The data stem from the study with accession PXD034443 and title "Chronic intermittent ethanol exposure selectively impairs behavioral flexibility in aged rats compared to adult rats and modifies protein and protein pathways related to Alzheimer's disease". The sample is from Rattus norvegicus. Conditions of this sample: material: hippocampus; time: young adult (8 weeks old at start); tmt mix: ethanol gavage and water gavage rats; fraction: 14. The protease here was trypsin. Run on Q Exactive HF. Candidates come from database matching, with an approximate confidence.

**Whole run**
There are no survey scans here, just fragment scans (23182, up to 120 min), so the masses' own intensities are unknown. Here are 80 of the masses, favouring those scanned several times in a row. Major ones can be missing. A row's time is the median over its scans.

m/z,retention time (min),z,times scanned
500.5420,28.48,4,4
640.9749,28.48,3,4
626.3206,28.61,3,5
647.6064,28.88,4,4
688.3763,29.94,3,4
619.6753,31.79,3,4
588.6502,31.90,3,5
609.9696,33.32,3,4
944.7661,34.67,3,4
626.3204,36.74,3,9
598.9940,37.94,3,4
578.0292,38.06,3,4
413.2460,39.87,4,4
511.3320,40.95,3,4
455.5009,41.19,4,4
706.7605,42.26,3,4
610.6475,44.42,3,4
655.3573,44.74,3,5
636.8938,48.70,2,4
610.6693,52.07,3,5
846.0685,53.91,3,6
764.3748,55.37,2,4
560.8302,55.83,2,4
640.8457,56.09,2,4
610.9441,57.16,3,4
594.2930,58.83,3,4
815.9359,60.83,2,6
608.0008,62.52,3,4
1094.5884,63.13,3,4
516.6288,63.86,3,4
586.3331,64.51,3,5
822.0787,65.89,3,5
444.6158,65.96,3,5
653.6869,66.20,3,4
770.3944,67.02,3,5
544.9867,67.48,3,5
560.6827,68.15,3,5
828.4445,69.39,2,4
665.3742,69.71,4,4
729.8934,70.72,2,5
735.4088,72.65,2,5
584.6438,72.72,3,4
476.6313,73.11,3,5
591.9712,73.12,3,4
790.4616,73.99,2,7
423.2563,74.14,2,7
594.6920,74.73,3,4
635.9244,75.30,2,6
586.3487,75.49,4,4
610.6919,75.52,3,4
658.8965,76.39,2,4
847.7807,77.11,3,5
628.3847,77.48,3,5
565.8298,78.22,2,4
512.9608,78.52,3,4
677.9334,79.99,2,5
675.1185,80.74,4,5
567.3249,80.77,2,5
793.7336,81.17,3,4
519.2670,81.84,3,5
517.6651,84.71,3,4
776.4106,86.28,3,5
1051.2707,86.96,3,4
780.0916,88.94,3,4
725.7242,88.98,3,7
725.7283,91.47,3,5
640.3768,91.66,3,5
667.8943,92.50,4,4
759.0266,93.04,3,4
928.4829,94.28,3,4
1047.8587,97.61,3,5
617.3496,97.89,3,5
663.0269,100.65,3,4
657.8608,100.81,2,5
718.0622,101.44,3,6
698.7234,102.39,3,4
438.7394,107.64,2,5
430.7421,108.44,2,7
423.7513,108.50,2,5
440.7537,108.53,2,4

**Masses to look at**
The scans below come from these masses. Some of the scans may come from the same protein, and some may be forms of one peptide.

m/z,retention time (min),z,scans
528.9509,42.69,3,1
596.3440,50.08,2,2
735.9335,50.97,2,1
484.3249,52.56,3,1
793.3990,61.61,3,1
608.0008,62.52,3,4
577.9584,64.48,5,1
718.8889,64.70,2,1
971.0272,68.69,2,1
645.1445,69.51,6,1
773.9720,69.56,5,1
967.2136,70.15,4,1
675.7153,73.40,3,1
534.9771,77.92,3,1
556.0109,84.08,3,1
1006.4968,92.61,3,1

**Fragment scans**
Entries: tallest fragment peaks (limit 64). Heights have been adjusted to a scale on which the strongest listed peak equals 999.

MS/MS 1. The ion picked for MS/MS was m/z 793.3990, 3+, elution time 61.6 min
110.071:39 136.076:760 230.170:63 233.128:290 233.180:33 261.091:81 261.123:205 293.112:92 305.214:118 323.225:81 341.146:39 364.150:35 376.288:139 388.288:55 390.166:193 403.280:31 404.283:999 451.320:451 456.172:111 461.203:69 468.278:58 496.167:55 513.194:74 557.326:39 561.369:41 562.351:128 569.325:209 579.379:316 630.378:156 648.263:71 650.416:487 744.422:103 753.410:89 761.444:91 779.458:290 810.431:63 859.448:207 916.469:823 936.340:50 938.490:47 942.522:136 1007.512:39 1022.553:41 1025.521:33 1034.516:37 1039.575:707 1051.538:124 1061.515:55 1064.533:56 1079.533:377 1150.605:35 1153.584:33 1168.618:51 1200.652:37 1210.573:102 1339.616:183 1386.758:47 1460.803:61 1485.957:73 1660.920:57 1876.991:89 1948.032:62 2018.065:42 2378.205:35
Candidate sequences:
1. (tmtpro)-VPENDGYMEPYEAQK(tmtpro) [99%]
Ions assigned:
451.320	y1
579.379	y2
650.416	y3
779.458	y4
942.522	y5
1039.575	y6
1168.618	y7
404.283	b1
630.378	b3
744.422	b4
859.448	b5
916.469	b6
1079.533	b7
1210.573	b8
1339.616	b9
561.369	y2-H2O
562.351	y2-NH3
761.444	y4-H2O
1022.553	y6-NH3
1150.605	y7-H2O
1061.515	b7-H2O
376.288	a1
1051.538	a7
233.128	internal-PY-CO
261.091	internal-ME
261.123	internal-PY
293.112	internal-YE
341.146	internal-PEN
364.150	internal-YEA
390.166	internal-EPY
456.172	internal-PEND
461.203	internal-PYEA
513.194	internal-PENDG
136.076	imm. Y
305.214	cleaved tag

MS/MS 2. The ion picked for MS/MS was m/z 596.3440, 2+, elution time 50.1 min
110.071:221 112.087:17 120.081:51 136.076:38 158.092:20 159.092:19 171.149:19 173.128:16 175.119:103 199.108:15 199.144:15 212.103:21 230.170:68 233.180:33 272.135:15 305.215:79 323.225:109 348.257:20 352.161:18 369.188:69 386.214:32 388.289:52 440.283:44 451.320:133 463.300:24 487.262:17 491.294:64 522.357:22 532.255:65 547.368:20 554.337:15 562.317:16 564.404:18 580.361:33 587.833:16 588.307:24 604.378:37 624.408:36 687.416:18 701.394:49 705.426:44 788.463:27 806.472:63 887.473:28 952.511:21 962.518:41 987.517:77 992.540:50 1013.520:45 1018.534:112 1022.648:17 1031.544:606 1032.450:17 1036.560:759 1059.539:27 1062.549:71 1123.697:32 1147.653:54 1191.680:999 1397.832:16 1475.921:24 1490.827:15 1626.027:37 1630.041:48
Candidate sequences:
1. (tmtpro)-WITTPNR [80%]
Ions assigned:
175.119	y1
386.214	y3
487.262	y4
588.307	y5
701.394	y6
491.294	b1
604.378	b2
705.426	b3
806.472	b4
158.092	y1-NH3
272.135	y2-NH3
369.188	y3-NH3
687.416	b3-H2O
788.463	b4-H2O
463.300	a1
587.833	precursor-NH3^2
1191.680	precursor
112.087	imm. R-NH3
159.092	imm. W
305.215	cleaved tag

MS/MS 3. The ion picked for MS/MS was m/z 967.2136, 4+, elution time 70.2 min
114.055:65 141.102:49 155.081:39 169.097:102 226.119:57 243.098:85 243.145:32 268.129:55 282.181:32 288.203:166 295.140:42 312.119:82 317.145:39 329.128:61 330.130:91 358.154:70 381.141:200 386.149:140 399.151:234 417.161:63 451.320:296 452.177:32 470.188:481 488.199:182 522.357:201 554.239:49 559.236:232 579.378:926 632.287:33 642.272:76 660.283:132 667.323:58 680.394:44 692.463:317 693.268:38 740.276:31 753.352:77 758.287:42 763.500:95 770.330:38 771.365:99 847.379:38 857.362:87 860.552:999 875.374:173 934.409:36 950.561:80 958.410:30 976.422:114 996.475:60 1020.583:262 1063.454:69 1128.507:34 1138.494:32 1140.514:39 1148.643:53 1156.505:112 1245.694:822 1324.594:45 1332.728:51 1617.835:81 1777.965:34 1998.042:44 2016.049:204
Candidate sequences:
1. (ac)-AESSAATQSPSVSSSSSGAEPSTLGGGGGSPGAC(cam)PALGAK(tmtpro) [99%]
Ions assigned:
451.320	y1
522.357	y2
579.378	y3
692.463	y4
763.500	y5
860.552	y6
1020.583	y7
1148.643	y9
1245.694	y10
1332.728	y11
1617.835	y16
2016.049	y20
114.055	b1
243.098	b2
330.130	b3
417.161	b4
488.199	b5
559.236	b6
660.283	b7
875.374	b9
1998.042	y20-H2O
312.119	b3-H2O
399.151	b4-H2O
470.188	b5-H2O
642.272	b7-H2O
770.330	b8-H2O
857.362	b9-H2O
1140.514	b12-H2O
632.287	a7
847.379	a9
141.102	internal-PA-CO
155.081	internal-PG
169.097	internal-PA
226.119	internal-PGA
282.181	internal-PAL
317.145	internal-TQS
329.128	internal-AC(cam)P
386.149	internal-PGAC(cam)
554.239	internal-PGAC(cam)PA

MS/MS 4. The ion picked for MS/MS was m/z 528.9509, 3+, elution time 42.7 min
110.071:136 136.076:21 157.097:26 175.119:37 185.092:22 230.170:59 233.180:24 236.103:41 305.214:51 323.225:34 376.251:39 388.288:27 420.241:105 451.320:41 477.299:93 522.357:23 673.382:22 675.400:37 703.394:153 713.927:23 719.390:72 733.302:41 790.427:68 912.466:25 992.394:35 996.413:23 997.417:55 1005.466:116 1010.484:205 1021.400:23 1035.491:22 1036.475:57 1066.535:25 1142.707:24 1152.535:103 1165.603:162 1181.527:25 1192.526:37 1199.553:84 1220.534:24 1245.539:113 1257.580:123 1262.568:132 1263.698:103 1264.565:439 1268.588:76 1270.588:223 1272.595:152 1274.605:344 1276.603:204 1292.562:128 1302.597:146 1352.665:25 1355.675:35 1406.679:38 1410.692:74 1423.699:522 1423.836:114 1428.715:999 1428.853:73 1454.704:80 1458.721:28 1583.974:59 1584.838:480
Candidate sequences:
1. (tmtpro)-DVTYEEAK(tmtpro) + a sodium ion in place of a proton (+21.982 Da) (site open) [40%]
Ions assigned:
451.320	y1
522.357	y2
673.382	y3
1066.535	y6
1165.603	y7
420.241	b1
912.466	b5
1584.838	precursor
136.076	imm. Y
305.214	cleaved tag

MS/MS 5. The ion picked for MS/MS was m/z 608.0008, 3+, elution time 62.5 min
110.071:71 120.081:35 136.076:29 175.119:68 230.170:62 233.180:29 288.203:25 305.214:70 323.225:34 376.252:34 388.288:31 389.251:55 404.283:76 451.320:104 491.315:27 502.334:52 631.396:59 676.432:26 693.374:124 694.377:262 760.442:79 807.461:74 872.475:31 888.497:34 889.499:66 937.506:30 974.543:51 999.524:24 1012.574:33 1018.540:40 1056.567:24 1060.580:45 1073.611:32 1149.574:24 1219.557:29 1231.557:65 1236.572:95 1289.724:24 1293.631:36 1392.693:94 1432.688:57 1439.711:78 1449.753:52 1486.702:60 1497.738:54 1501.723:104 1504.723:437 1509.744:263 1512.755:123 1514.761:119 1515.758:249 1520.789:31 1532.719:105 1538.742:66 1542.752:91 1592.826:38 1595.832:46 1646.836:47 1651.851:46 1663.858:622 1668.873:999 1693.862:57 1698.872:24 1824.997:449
Candidate sequences:
1. (tmtpro)-VSSDLEQEQLTIR [90%]
Ions assigned:
175.119	y1
288.203	y2
389.251	y3
502.334	y4
404.283	b1
491.315	b2
693.374	b4
305.214	cleaved tag

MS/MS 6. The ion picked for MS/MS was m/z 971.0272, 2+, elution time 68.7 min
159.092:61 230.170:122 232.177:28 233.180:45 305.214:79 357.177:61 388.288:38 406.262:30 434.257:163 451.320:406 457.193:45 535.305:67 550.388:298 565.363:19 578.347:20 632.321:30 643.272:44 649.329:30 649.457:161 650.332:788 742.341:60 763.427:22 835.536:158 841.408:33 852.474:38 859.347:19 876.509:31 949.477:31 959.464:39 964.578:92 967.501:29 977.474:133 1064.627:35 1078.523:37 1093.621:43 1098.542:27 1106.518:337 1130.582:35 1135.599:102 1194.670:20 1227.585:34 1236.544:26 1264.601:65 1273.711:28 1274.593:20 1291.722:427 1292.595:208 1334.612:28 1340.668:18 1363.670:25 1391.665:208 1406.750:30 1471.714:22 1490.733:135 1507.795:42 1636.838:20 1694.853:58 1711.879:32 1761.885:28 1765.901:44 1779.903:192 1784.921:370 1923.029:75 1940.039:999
Candidate sequences:
1. (tmtpro)-ETDPTEEWVVK(tmtpro) [99%]
Ions assigned:
451.320	y1
550.388	y2
649.457	y3
835.536	y4
964.578	y5
1093.621	y6
1194.670	y7
1291.722	y8
1406.750	y9
1507.795	y10
434.257	b1
535.305	b2
650.332	b3
977.474	b6
1106.518	b7
1292.595	b8
1391.665	b9
1490.733	b10
1273.711	y8-H2O
632.321	b3-H2O
959.464	b6-H2O
1274.593	b8-H2O
406.262	a1
949.477	a6
1078.523	a7
1264.601	a8
1363.670	a9
457.193	internal-PTEE
643.272	internal-PTEEW
742.341	internal-PTEEWV
159.092	imm. W
305.214	cleaved tag

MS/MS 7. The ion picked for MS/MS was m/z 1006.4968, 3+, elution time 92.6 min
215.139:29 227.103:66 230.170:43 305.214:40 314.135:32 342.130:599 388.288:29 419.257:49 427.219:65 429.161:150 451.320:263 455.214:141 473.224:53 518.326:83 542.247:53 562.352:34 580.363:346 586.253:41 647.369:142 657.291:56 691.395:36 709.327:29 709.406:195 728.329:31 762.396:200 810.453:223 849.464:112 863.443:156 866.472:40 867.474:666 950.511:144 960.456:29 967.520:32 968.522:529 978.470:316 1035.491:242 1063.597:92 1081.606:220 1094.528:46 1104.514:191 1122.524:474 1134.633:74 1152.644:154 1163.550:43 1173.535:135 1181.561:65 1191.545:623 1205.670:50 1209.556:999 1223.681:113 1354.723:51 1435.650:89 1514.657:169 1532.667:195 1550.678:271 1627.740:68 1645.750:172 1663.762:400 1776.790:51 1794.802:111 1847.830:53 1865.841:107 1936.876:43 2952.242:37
Candidate sequences:
1. (tmtpro)-NVEDTDGSSPEDLMAALTGTEEK(tmtpro) [99%]
Ions assigned:
451.320	y1
580.363	y2
709.406	y3
810.453	y4
867.474	y5
968.522	y6
1081.606	y7
1152.644	y8
1223.681	y9
1354.723	y10
419.257	b1
518.326	b2
647.369	b3
762.396	b4
863.443	b5
978.470	b6
1035.491	b7
1122.524	b8
1209.556	b9
1435.650	b11
1550.678	b12
1663.762	b13
1794.802	b14
1865.841	b15
1936.876	b16
562.352	y2-H2O
691.395	y3-H2O
849.464	y5-H2O
950.511	y6-H2O
1063.597	y7-H2O
1134.633	y8-H2O
1205.670	y9-H2O
960.456	b6-H2O
1104.514	b8-H2O
1191.545	b9-H2O
1532.667	b12-H2O
1645.750	b13-H2O
1776.790	b14-H2O
1847.830	b15-H2O
1094.528	a8
1181.561	a9
215.139	internal-LT
227.103	internal-PE
314.135	internal-SPE
342.130	internal-PED
429.161	internal-SPED
455.214	internal-PEDL
586.253	internal-PEDLM
657.291	internal-PEDLMA
305.214	cleaved tag

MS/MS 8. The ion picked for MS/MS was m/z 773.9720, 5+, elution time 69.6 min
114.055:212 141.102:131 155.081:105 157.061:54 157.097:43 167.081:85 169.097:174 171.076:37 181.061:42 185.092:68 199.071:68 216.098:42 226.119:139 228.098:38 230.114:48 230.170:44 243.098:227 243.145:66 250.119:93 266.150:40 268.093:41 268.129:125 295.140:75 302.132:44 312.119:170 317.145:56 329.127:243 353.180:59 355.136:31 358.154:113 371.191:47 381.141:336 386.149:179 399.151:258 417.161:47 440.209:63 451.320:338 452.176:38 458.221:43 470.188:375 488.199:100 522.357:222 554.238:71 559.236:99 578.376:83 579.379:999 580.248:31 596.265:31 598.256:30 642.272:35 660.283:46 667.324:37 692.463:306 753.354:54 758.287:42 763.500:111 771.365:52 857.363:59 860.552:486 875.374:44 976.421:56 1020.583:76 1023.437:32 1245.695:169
The same neutral mass as scan 3, at another charge. Shared peaks include that scan's y1, y2, y3, y4, y5, y6, y7 and y10.
Candidate sequences:
1. (ac)-AESSAATQSPSVSSSSSGAEPSTLGGGGGSPGAC(cam)PALGAK(tmtpro) [90%]
Ions assigned:
451.320	y1
522.357	y2
579.379	y3
692.463	y4
763.500	y5
860.552	y6
1020.583	y7
1245.695	y10
114.055	b1
243.098	b2
417.161	b4
488.199	b5
559.236	b6
660.283	b7
875.374	b9
312.119	b3-H2O
399.151	b4-H2O
470.188	b5-H2O
642.272	b7-H2O
857.363	b9-H2O
302.132	a3
141.102	internal-PA-CO
155.081	internal-PG
157.097	internal-SP-CO
167.081	internal-SP-H2O
169.097	internal-PA
185.092	internal-SP
216.098	internal-QS
226.119	internal-PGA
230.114	internal-TQ
317.145	internal-TQS
329.127	internal-AC(cam)P
371.191	internal-SPSV
386.149	internal-PGAC(cam)
458.221	internal-PSVSS
554.238	internal-PGAC(cam)PA

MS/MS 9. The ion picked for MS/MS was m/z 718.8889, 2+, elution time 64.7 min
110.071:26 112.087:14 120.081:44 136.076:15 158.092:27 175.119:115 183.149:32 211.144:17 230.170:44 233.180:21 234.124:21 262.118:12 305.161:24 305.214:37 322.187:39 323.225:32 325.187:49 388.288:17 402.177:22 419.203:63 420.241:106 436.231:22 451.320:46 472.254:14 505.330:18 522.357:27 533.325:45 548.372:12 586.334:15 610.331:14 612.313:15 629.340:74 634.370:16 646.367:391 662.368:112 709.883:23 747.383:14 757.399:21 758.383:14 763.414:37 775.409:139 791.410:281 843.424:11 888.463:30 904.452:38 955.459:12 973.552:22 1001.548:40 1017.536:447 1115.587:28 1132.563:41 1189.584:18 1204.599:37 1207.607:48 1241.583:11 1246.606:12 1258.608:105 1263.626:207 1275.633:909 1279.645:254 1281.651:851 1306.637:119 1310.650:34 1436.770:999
Candidate sequences:
1. (tmtpro)-DLEEPINFR [99%]
Ions assigned:
175.119	y1
322.187	y2
436.231	y3
646.367	y5
775.409	y6
904.452	y7
1017.536	y8
420.241	b1
533.325	b2
662.368	b3
791.410	b4
888.463	b5
1001.548	b6
1115.587	b7
158.092	y1-NH3
305.161	y2-NH3
419.203	y3-NH3
629.340	y5-NH3
757.399	y6-H2O
758.383	y6-NH3
505.330	a2
634.370	a3
763.414	a4
973.552	a6
709.883	precursor-H2O^2
1436.770	precursor
325.187	internal-PIN
472.254	internal-PINF
112.087	imm. R-NH3
120.081	imm. F
305.214	cleaved tag

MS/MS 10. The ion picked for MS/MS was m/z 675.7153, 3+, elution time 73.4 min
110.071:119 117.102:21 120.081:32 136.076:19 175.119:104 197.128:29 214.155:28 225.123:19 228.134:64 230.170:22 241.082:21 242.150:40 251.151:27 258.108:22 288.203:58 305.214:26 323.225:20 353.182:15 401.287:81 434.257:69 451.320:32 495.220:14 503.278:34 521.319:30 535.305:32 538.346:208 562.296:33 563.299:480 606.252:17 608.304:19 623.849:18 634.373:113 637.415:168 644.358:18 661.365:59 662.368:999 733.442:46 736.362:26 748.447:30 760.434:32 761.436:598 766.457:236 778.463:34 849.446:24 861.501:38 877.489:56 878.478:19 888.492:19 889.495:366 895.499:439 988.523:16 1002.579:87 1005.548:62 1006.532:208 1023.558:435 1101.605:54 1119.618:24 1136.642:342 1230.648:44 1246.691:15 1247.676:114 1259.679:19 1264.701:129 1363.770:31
Candidate sequences:
1. (tmtpro)-EEVVQLQEEVHLLR [99%]
Ions assigned:
175.119	y1
288.203	y2
401.287	y3
538.346	y4
637.415	y5
766.457	y6
895.499	y7
1023.558	y8
1136.642	y9
1264.701	y10
1363.770	y11
434.257	b1
563.299	b2
662.368	b3
761.436	b4
889.495	b5
1002.579	b6
1259.679	b8
521.319	y4-NH3
748.447	y6-H2O
877.489	y7-H2O
878.478	y7-NH3
1005.548	y8-H2O
1006.532	y8-NH3
503.278	y8-H2O^2
1119.618	y9-NH3
1246.691	y10-H2O
1247.676	y10-NH3
623.849	y10-H2O^2
644.358	b3-H2O
535.305	a2
634.373	a3
733.442	a4
861.501	a5
214.155	internal-QL-CO
228.134	internal-VQ
242.150	internal-QL
251.151	internal-HL
258.108	internal-QE
495.220	internal-EEVH
110.071	imm. H
305.214	cleaved tag

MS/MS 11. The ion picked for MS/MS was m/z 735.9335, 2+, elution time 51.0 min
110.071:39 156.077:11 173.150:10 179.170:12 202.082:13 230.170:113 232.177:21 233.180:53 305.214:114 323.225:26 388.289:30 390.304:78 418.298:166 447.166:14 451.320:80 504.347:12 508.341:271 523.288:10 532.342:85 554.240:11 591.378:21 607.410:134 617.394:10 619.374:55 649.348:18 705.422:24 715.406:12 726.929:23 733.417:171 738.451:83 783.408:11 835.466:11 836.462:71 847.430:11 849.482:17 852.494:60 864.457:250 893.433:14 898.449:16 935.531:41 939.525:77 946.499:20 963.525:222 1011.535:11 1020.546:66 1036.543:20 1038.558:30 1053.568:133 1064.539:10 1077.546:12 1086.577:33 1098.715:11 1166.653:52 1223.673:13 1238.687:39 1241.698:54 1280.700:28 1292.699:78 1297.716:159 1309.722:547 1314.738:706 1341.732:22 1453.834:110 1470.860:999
Candidate sequences:
1. (tmtpro)-LNSNMVGK(tmtpro) [99%]
Ions assigned:
451.320	y1
508.341	y2
607.410	y3
738.451	y4
852.494	y5
939.525	y6
1053.568	y7
418.298	b1
532.342	b2
619.374	b3
733.417	b4
864.457	b5
963.525	b6
1020.546	b7
835.466	y5-NH3
1036.543	y7-NH3
715.406	b4-H2O
847.430	b5-NH3
946.499	b6-NH3
390.304	a1
504.347	a2
591.378	a3
705.422	a4
836.462	a5
935.531	a6
726.929	precursor-H2O^2
1470.860	precursor
447.166	internal-NSNM
305.214	cleaved tag

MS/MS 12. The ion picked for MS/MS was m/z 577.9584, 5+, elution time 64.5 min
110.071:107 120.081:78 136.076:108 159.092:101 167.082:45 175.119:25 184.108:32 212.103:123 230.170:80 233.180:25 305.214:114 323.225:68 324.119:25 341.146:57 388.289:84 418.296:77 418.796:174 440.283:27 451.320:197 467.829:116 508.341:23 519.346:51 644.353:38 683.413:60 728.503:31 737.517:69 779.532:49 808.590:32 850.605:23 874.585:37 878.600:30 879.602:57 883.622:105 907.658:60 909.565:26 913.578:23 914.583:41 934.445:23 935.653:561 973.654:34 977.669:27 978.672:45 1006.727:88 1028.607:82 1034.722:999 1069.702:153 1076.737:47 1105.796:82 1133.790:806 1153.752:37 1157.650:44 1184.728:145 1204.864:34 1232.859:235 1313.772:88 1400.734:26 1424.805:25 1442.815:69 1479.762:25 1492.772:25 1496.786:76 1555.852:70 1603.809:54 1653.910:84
Candidate sequences:
1. (tmtpro)-K(tmtpro)VVVVVPNEEDWK(tmtpro)K(tmtpro) [99%]
Ions assigned:
451.320	y1
883.622	y2
1069.702	y3
1184.728	y4
1313.772	y5
1442.815	y6
1653.910	y8
737.517	b1
418.796	b2^2
935.653	b3
1034.722	b4
1133.790	b5
1232.859	b6
1424.805	y6-H2O
808.590	a2
907.658	a3
1006.727	a4
1105.796	a5
1204.864	a6
184.108	internal-PN-CO
212.103	internal-PN
341.146	internal-PNE
159.092	imm. W
305.214	cleaved tag

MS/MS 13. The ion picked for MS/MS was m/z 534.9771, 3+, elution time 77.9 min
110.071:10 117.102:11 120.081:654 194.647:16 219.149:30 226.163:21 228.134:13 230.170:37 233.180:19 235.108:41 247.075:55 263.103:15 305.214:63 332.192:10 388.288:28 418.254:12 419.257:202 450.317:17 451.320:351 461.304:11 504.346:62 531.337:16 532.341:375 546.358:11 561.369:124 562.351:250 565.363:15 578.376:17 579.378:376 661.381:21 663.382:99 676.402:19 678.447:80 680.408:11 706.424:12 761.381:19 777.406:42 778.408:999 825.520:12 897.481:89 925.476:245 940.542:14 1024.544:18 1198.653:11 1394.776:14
Candidate sequences:
1. (tmtpro)-NIMDFVQK(tmtpro) [99%]
Ions assigned:
451.320	y1
226.163	y1^2
579.378	y2
678.447	y3
825.520	y4
940.542	y5
419.257	b1
532.341	b2
663.382	b3
778.408	b4
925.476	b5
1024.544	b6
561.369	y2-H2O
562.351	y2-NH3
761.381	b4-NH3
504.346	a2
897.481	a5
228.134	internal-VQ
235.108	internal-DF-CO
247.075	internal-MD
263.103	internal-DF
120.081	imm. F
305.214	cleaved tag

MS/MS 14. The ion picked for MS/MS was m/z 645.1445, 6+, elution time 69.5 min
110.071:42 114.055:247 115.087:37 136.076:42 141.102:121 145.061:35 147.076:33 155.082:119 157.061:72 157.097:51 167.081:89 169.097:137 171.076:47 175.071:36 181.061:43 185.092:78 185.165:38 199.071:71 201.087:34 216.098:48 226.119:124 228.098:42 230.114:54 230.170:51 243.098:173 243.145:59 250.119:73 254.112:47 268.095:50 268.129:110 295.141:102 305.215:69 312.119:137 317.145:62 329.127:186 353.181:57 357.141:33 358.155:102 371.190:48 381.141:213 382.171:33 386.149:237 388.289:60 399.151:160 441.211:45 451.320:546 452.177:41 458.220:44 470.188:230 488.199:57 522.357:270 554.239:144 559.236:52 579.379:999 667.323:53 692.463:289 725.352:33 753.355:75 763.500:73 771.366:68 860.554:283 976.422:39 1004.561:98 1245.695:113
The same neutral mass as scan 8, in a different charge state and at about the same time. Recurring here: scan 8's b6, y1, y2, y3, y4, y5, y6 and y10.
Candidate sequences:
1. (ac)-AESSAATQSPSVSSSSSGAEPSTLGGGGGSPGAC(cam)PALGAK(tmtpro) [90%]
Ions assigned:
451.320	y1
522.357	y2
579.379	y3
692.463	y4
763.500	y5
860.554	y6
1245.695	y10
114.055	b1
243.098	b2
488.199	b5
559.236	b6
312.119	b3-H2O
399.151	b4-H2O
470.188	b5-H2O
141.102	internal-PA-CO
145.061	internal-SG
147.076	internal-SS-CO
155.082	internal-PG
157.061	internal-SS-H2O
157.097	internal-SP-CO
167.081	internal-SP-H2O
169.097	internal-PA
175.071	internal-SS
185.092	internal-SP
201.087	internal-AE
216.098	internal-QS
226.119	internal-PGA
230.114	internal-TQ
317.145	internal-TQS
329.127	internal-AC(cam)P
371.190	internal-SPSV
386.149	internal-PGAC(cam)
554.239	internal-PGAC(cam)PA
305.215	cleaved tag

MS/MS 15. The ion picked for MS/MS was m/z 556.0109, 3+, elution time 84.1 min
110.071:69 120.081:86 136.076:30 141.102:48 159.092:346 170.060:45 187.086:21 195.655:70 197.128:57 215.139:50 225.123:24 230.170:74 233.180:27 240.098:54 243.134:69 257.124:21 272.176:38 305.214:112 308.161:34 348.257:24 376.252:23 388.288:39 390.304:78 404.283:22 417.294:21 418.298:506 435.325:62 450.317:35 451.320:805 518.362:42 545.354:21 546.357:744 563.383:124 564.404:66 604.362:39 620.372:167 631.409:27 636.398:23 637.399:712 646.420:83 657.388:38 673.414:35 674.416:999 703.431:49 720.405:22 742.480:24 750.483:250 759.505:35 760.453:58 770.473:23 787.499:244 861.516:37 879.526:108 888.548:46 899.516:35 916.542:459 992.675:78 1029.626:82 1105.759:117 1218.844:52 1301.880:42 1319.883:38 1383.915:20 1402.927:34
Candidate sequences:
1. (tmtpro)-IQQLELWK(tmtpro) [99%]
Ions assigned:
451.320	y1
637.399	y2
750.483	y3
879.526	y4
418.298	b1
546.357	b2
674.416	b3
787.499	b4
916.542	b5
1029.626	b6
620.372	y2-NH3
861.516	y4-H2O
657.388	b3-NH3
770.473	b4-NH3
899.516	b5-NH3
390.304	a1
518.362	a2
646.420	a3
759.505	a4
888.548	a5
215.139	internal-LE-CO
225.123	internal-LE-H2O
243.134	internal-LE
257.124	internal-QQ
159.092	imm. W
305.214	cleaved tag

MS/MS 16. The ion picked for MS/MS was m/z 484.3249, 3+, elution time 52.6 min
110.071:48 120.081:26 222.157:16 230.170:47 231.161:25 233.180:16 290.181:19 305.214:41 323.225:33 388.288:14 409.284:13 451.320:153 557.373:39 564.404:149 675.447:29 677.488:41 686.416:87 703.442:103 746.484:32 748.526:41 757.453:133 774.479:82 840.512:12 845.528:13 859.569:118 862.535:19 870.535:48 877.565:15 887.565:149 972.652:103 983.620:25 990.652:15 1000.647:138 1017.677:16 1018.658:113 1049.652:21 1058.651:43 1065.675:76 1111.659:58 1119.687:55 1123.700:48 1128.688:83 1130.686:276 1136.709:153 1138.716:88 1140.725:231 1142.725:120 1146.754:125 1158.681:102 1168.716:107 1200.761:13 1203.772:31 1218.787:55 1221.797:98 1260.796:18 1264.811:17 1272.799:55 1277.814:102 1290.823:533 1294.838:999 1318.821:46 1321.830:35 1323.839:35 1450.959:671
Candidate sequences:
1. (tmtpro)-RIEAILK(tmtpro) [90%]
2. (tmtpro)-RLEALLK(tmtpro) [5%]
Leucine and isoleucine cannot be told apart here.
Ions assigned, assuming the first:
451.320	y1
564.404	y2
677.488	y3
748.526	y4
877.565	y5
990.652	y6
231.161	b1^2
703.442	b3
774.479	b4
887.565	b5
1000.647	b6
557.373	b2-NH3
686.416	b3-NH3
757.453	b4-NH3
870.535	b5-NH3
983.620	b6-NH3
675.447	a3
746.484	a4
859.569	a5
972.652	a6
1450.959	precursor
305.214	cleaved tag

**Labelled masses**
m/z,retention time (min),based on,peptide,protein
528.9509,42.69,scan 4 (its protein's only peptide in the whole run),(tmtpro)-DVTYEEAK(tmtpro) with a sodium ion in place of a proton (+21.982 Da) (unlocalised) (only a guess),"Rab14, if the peptide is right (rests on one peptide)"
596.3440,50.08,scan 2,(tmtpro)-WITTPNR (uncertain),"Gabrg2 (or a close relative), if the peptide is right"
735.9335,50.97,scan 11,(tmtpro)-LNSNMVGK(tmtpro),Gabrg2 (or a close relative)
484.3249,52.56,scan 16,(tmtpro)-RIEAILK(tmtpro),Ktn1
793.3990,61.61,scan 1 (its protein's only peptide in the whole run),(tmtpro)-VPENDGYMEPYEAQK(tmtpro),Shf (rests on one peptide)
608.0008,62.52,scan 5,(tmtpro)-VSSDLEQEQLTIR,Rtn3
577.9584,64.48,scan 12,(tmtpro)-K(tmtpro)VVVVVPNEEDWK(tmtpro)K(tmtpro),Hnrnpul2
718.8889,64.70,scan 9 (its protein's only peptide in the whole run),(tmtpro)-DLEEPINFR,Il1rap (rests on one peptide)
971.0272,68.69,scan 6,(tmtpro)-ETDPTEEWVVK(tmtpro),Rtn3
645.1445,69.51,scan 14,(ac)-AESSAATQSPSVSSSSSGAEPSTLGGGGGSPGAC(cam)PALGAK(tmtpro),Rtn3
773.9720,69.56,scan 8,(ac)-AESSAATQSPSVSSSSSGAEPSTLGGGGGSPGAC(cam)PALGAK(tmtpro),Rtn3
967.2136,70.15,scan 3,(ac)-AESSAATQSPSVSSSSSGAEPSTLGGGGGSPGAC(cam)PALGAK(tmtpro),Rtn3
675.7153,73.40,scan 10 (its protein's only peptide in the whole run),(tmtpro)-EEVVQLQEEVHLLR,Kazn (rests on one peptide)
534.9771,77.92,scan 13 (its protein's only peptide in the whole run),(tmtpro)-NIMDFVQK(tmtpro),Tspan15 (rests on one peptide)
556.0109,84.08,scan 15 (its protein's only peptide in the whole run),(tmtpro)-IQQLELWK(tmtpro),Mettl22 (rests on one peptide)
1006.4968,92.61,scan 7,(tmtpro)-NVEDTDGSSPEDLMAALTGTEEK(tmtpro),Rtn3

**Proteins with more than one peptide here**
- Scans 3, 5, 6, 7, 8 and 14: 4 peptides of Reticulon-3 (Rtn3, Q6RJR6). These scans cover residues 2-41, 151-161, 568-590 and 651-663 of its 940 residues.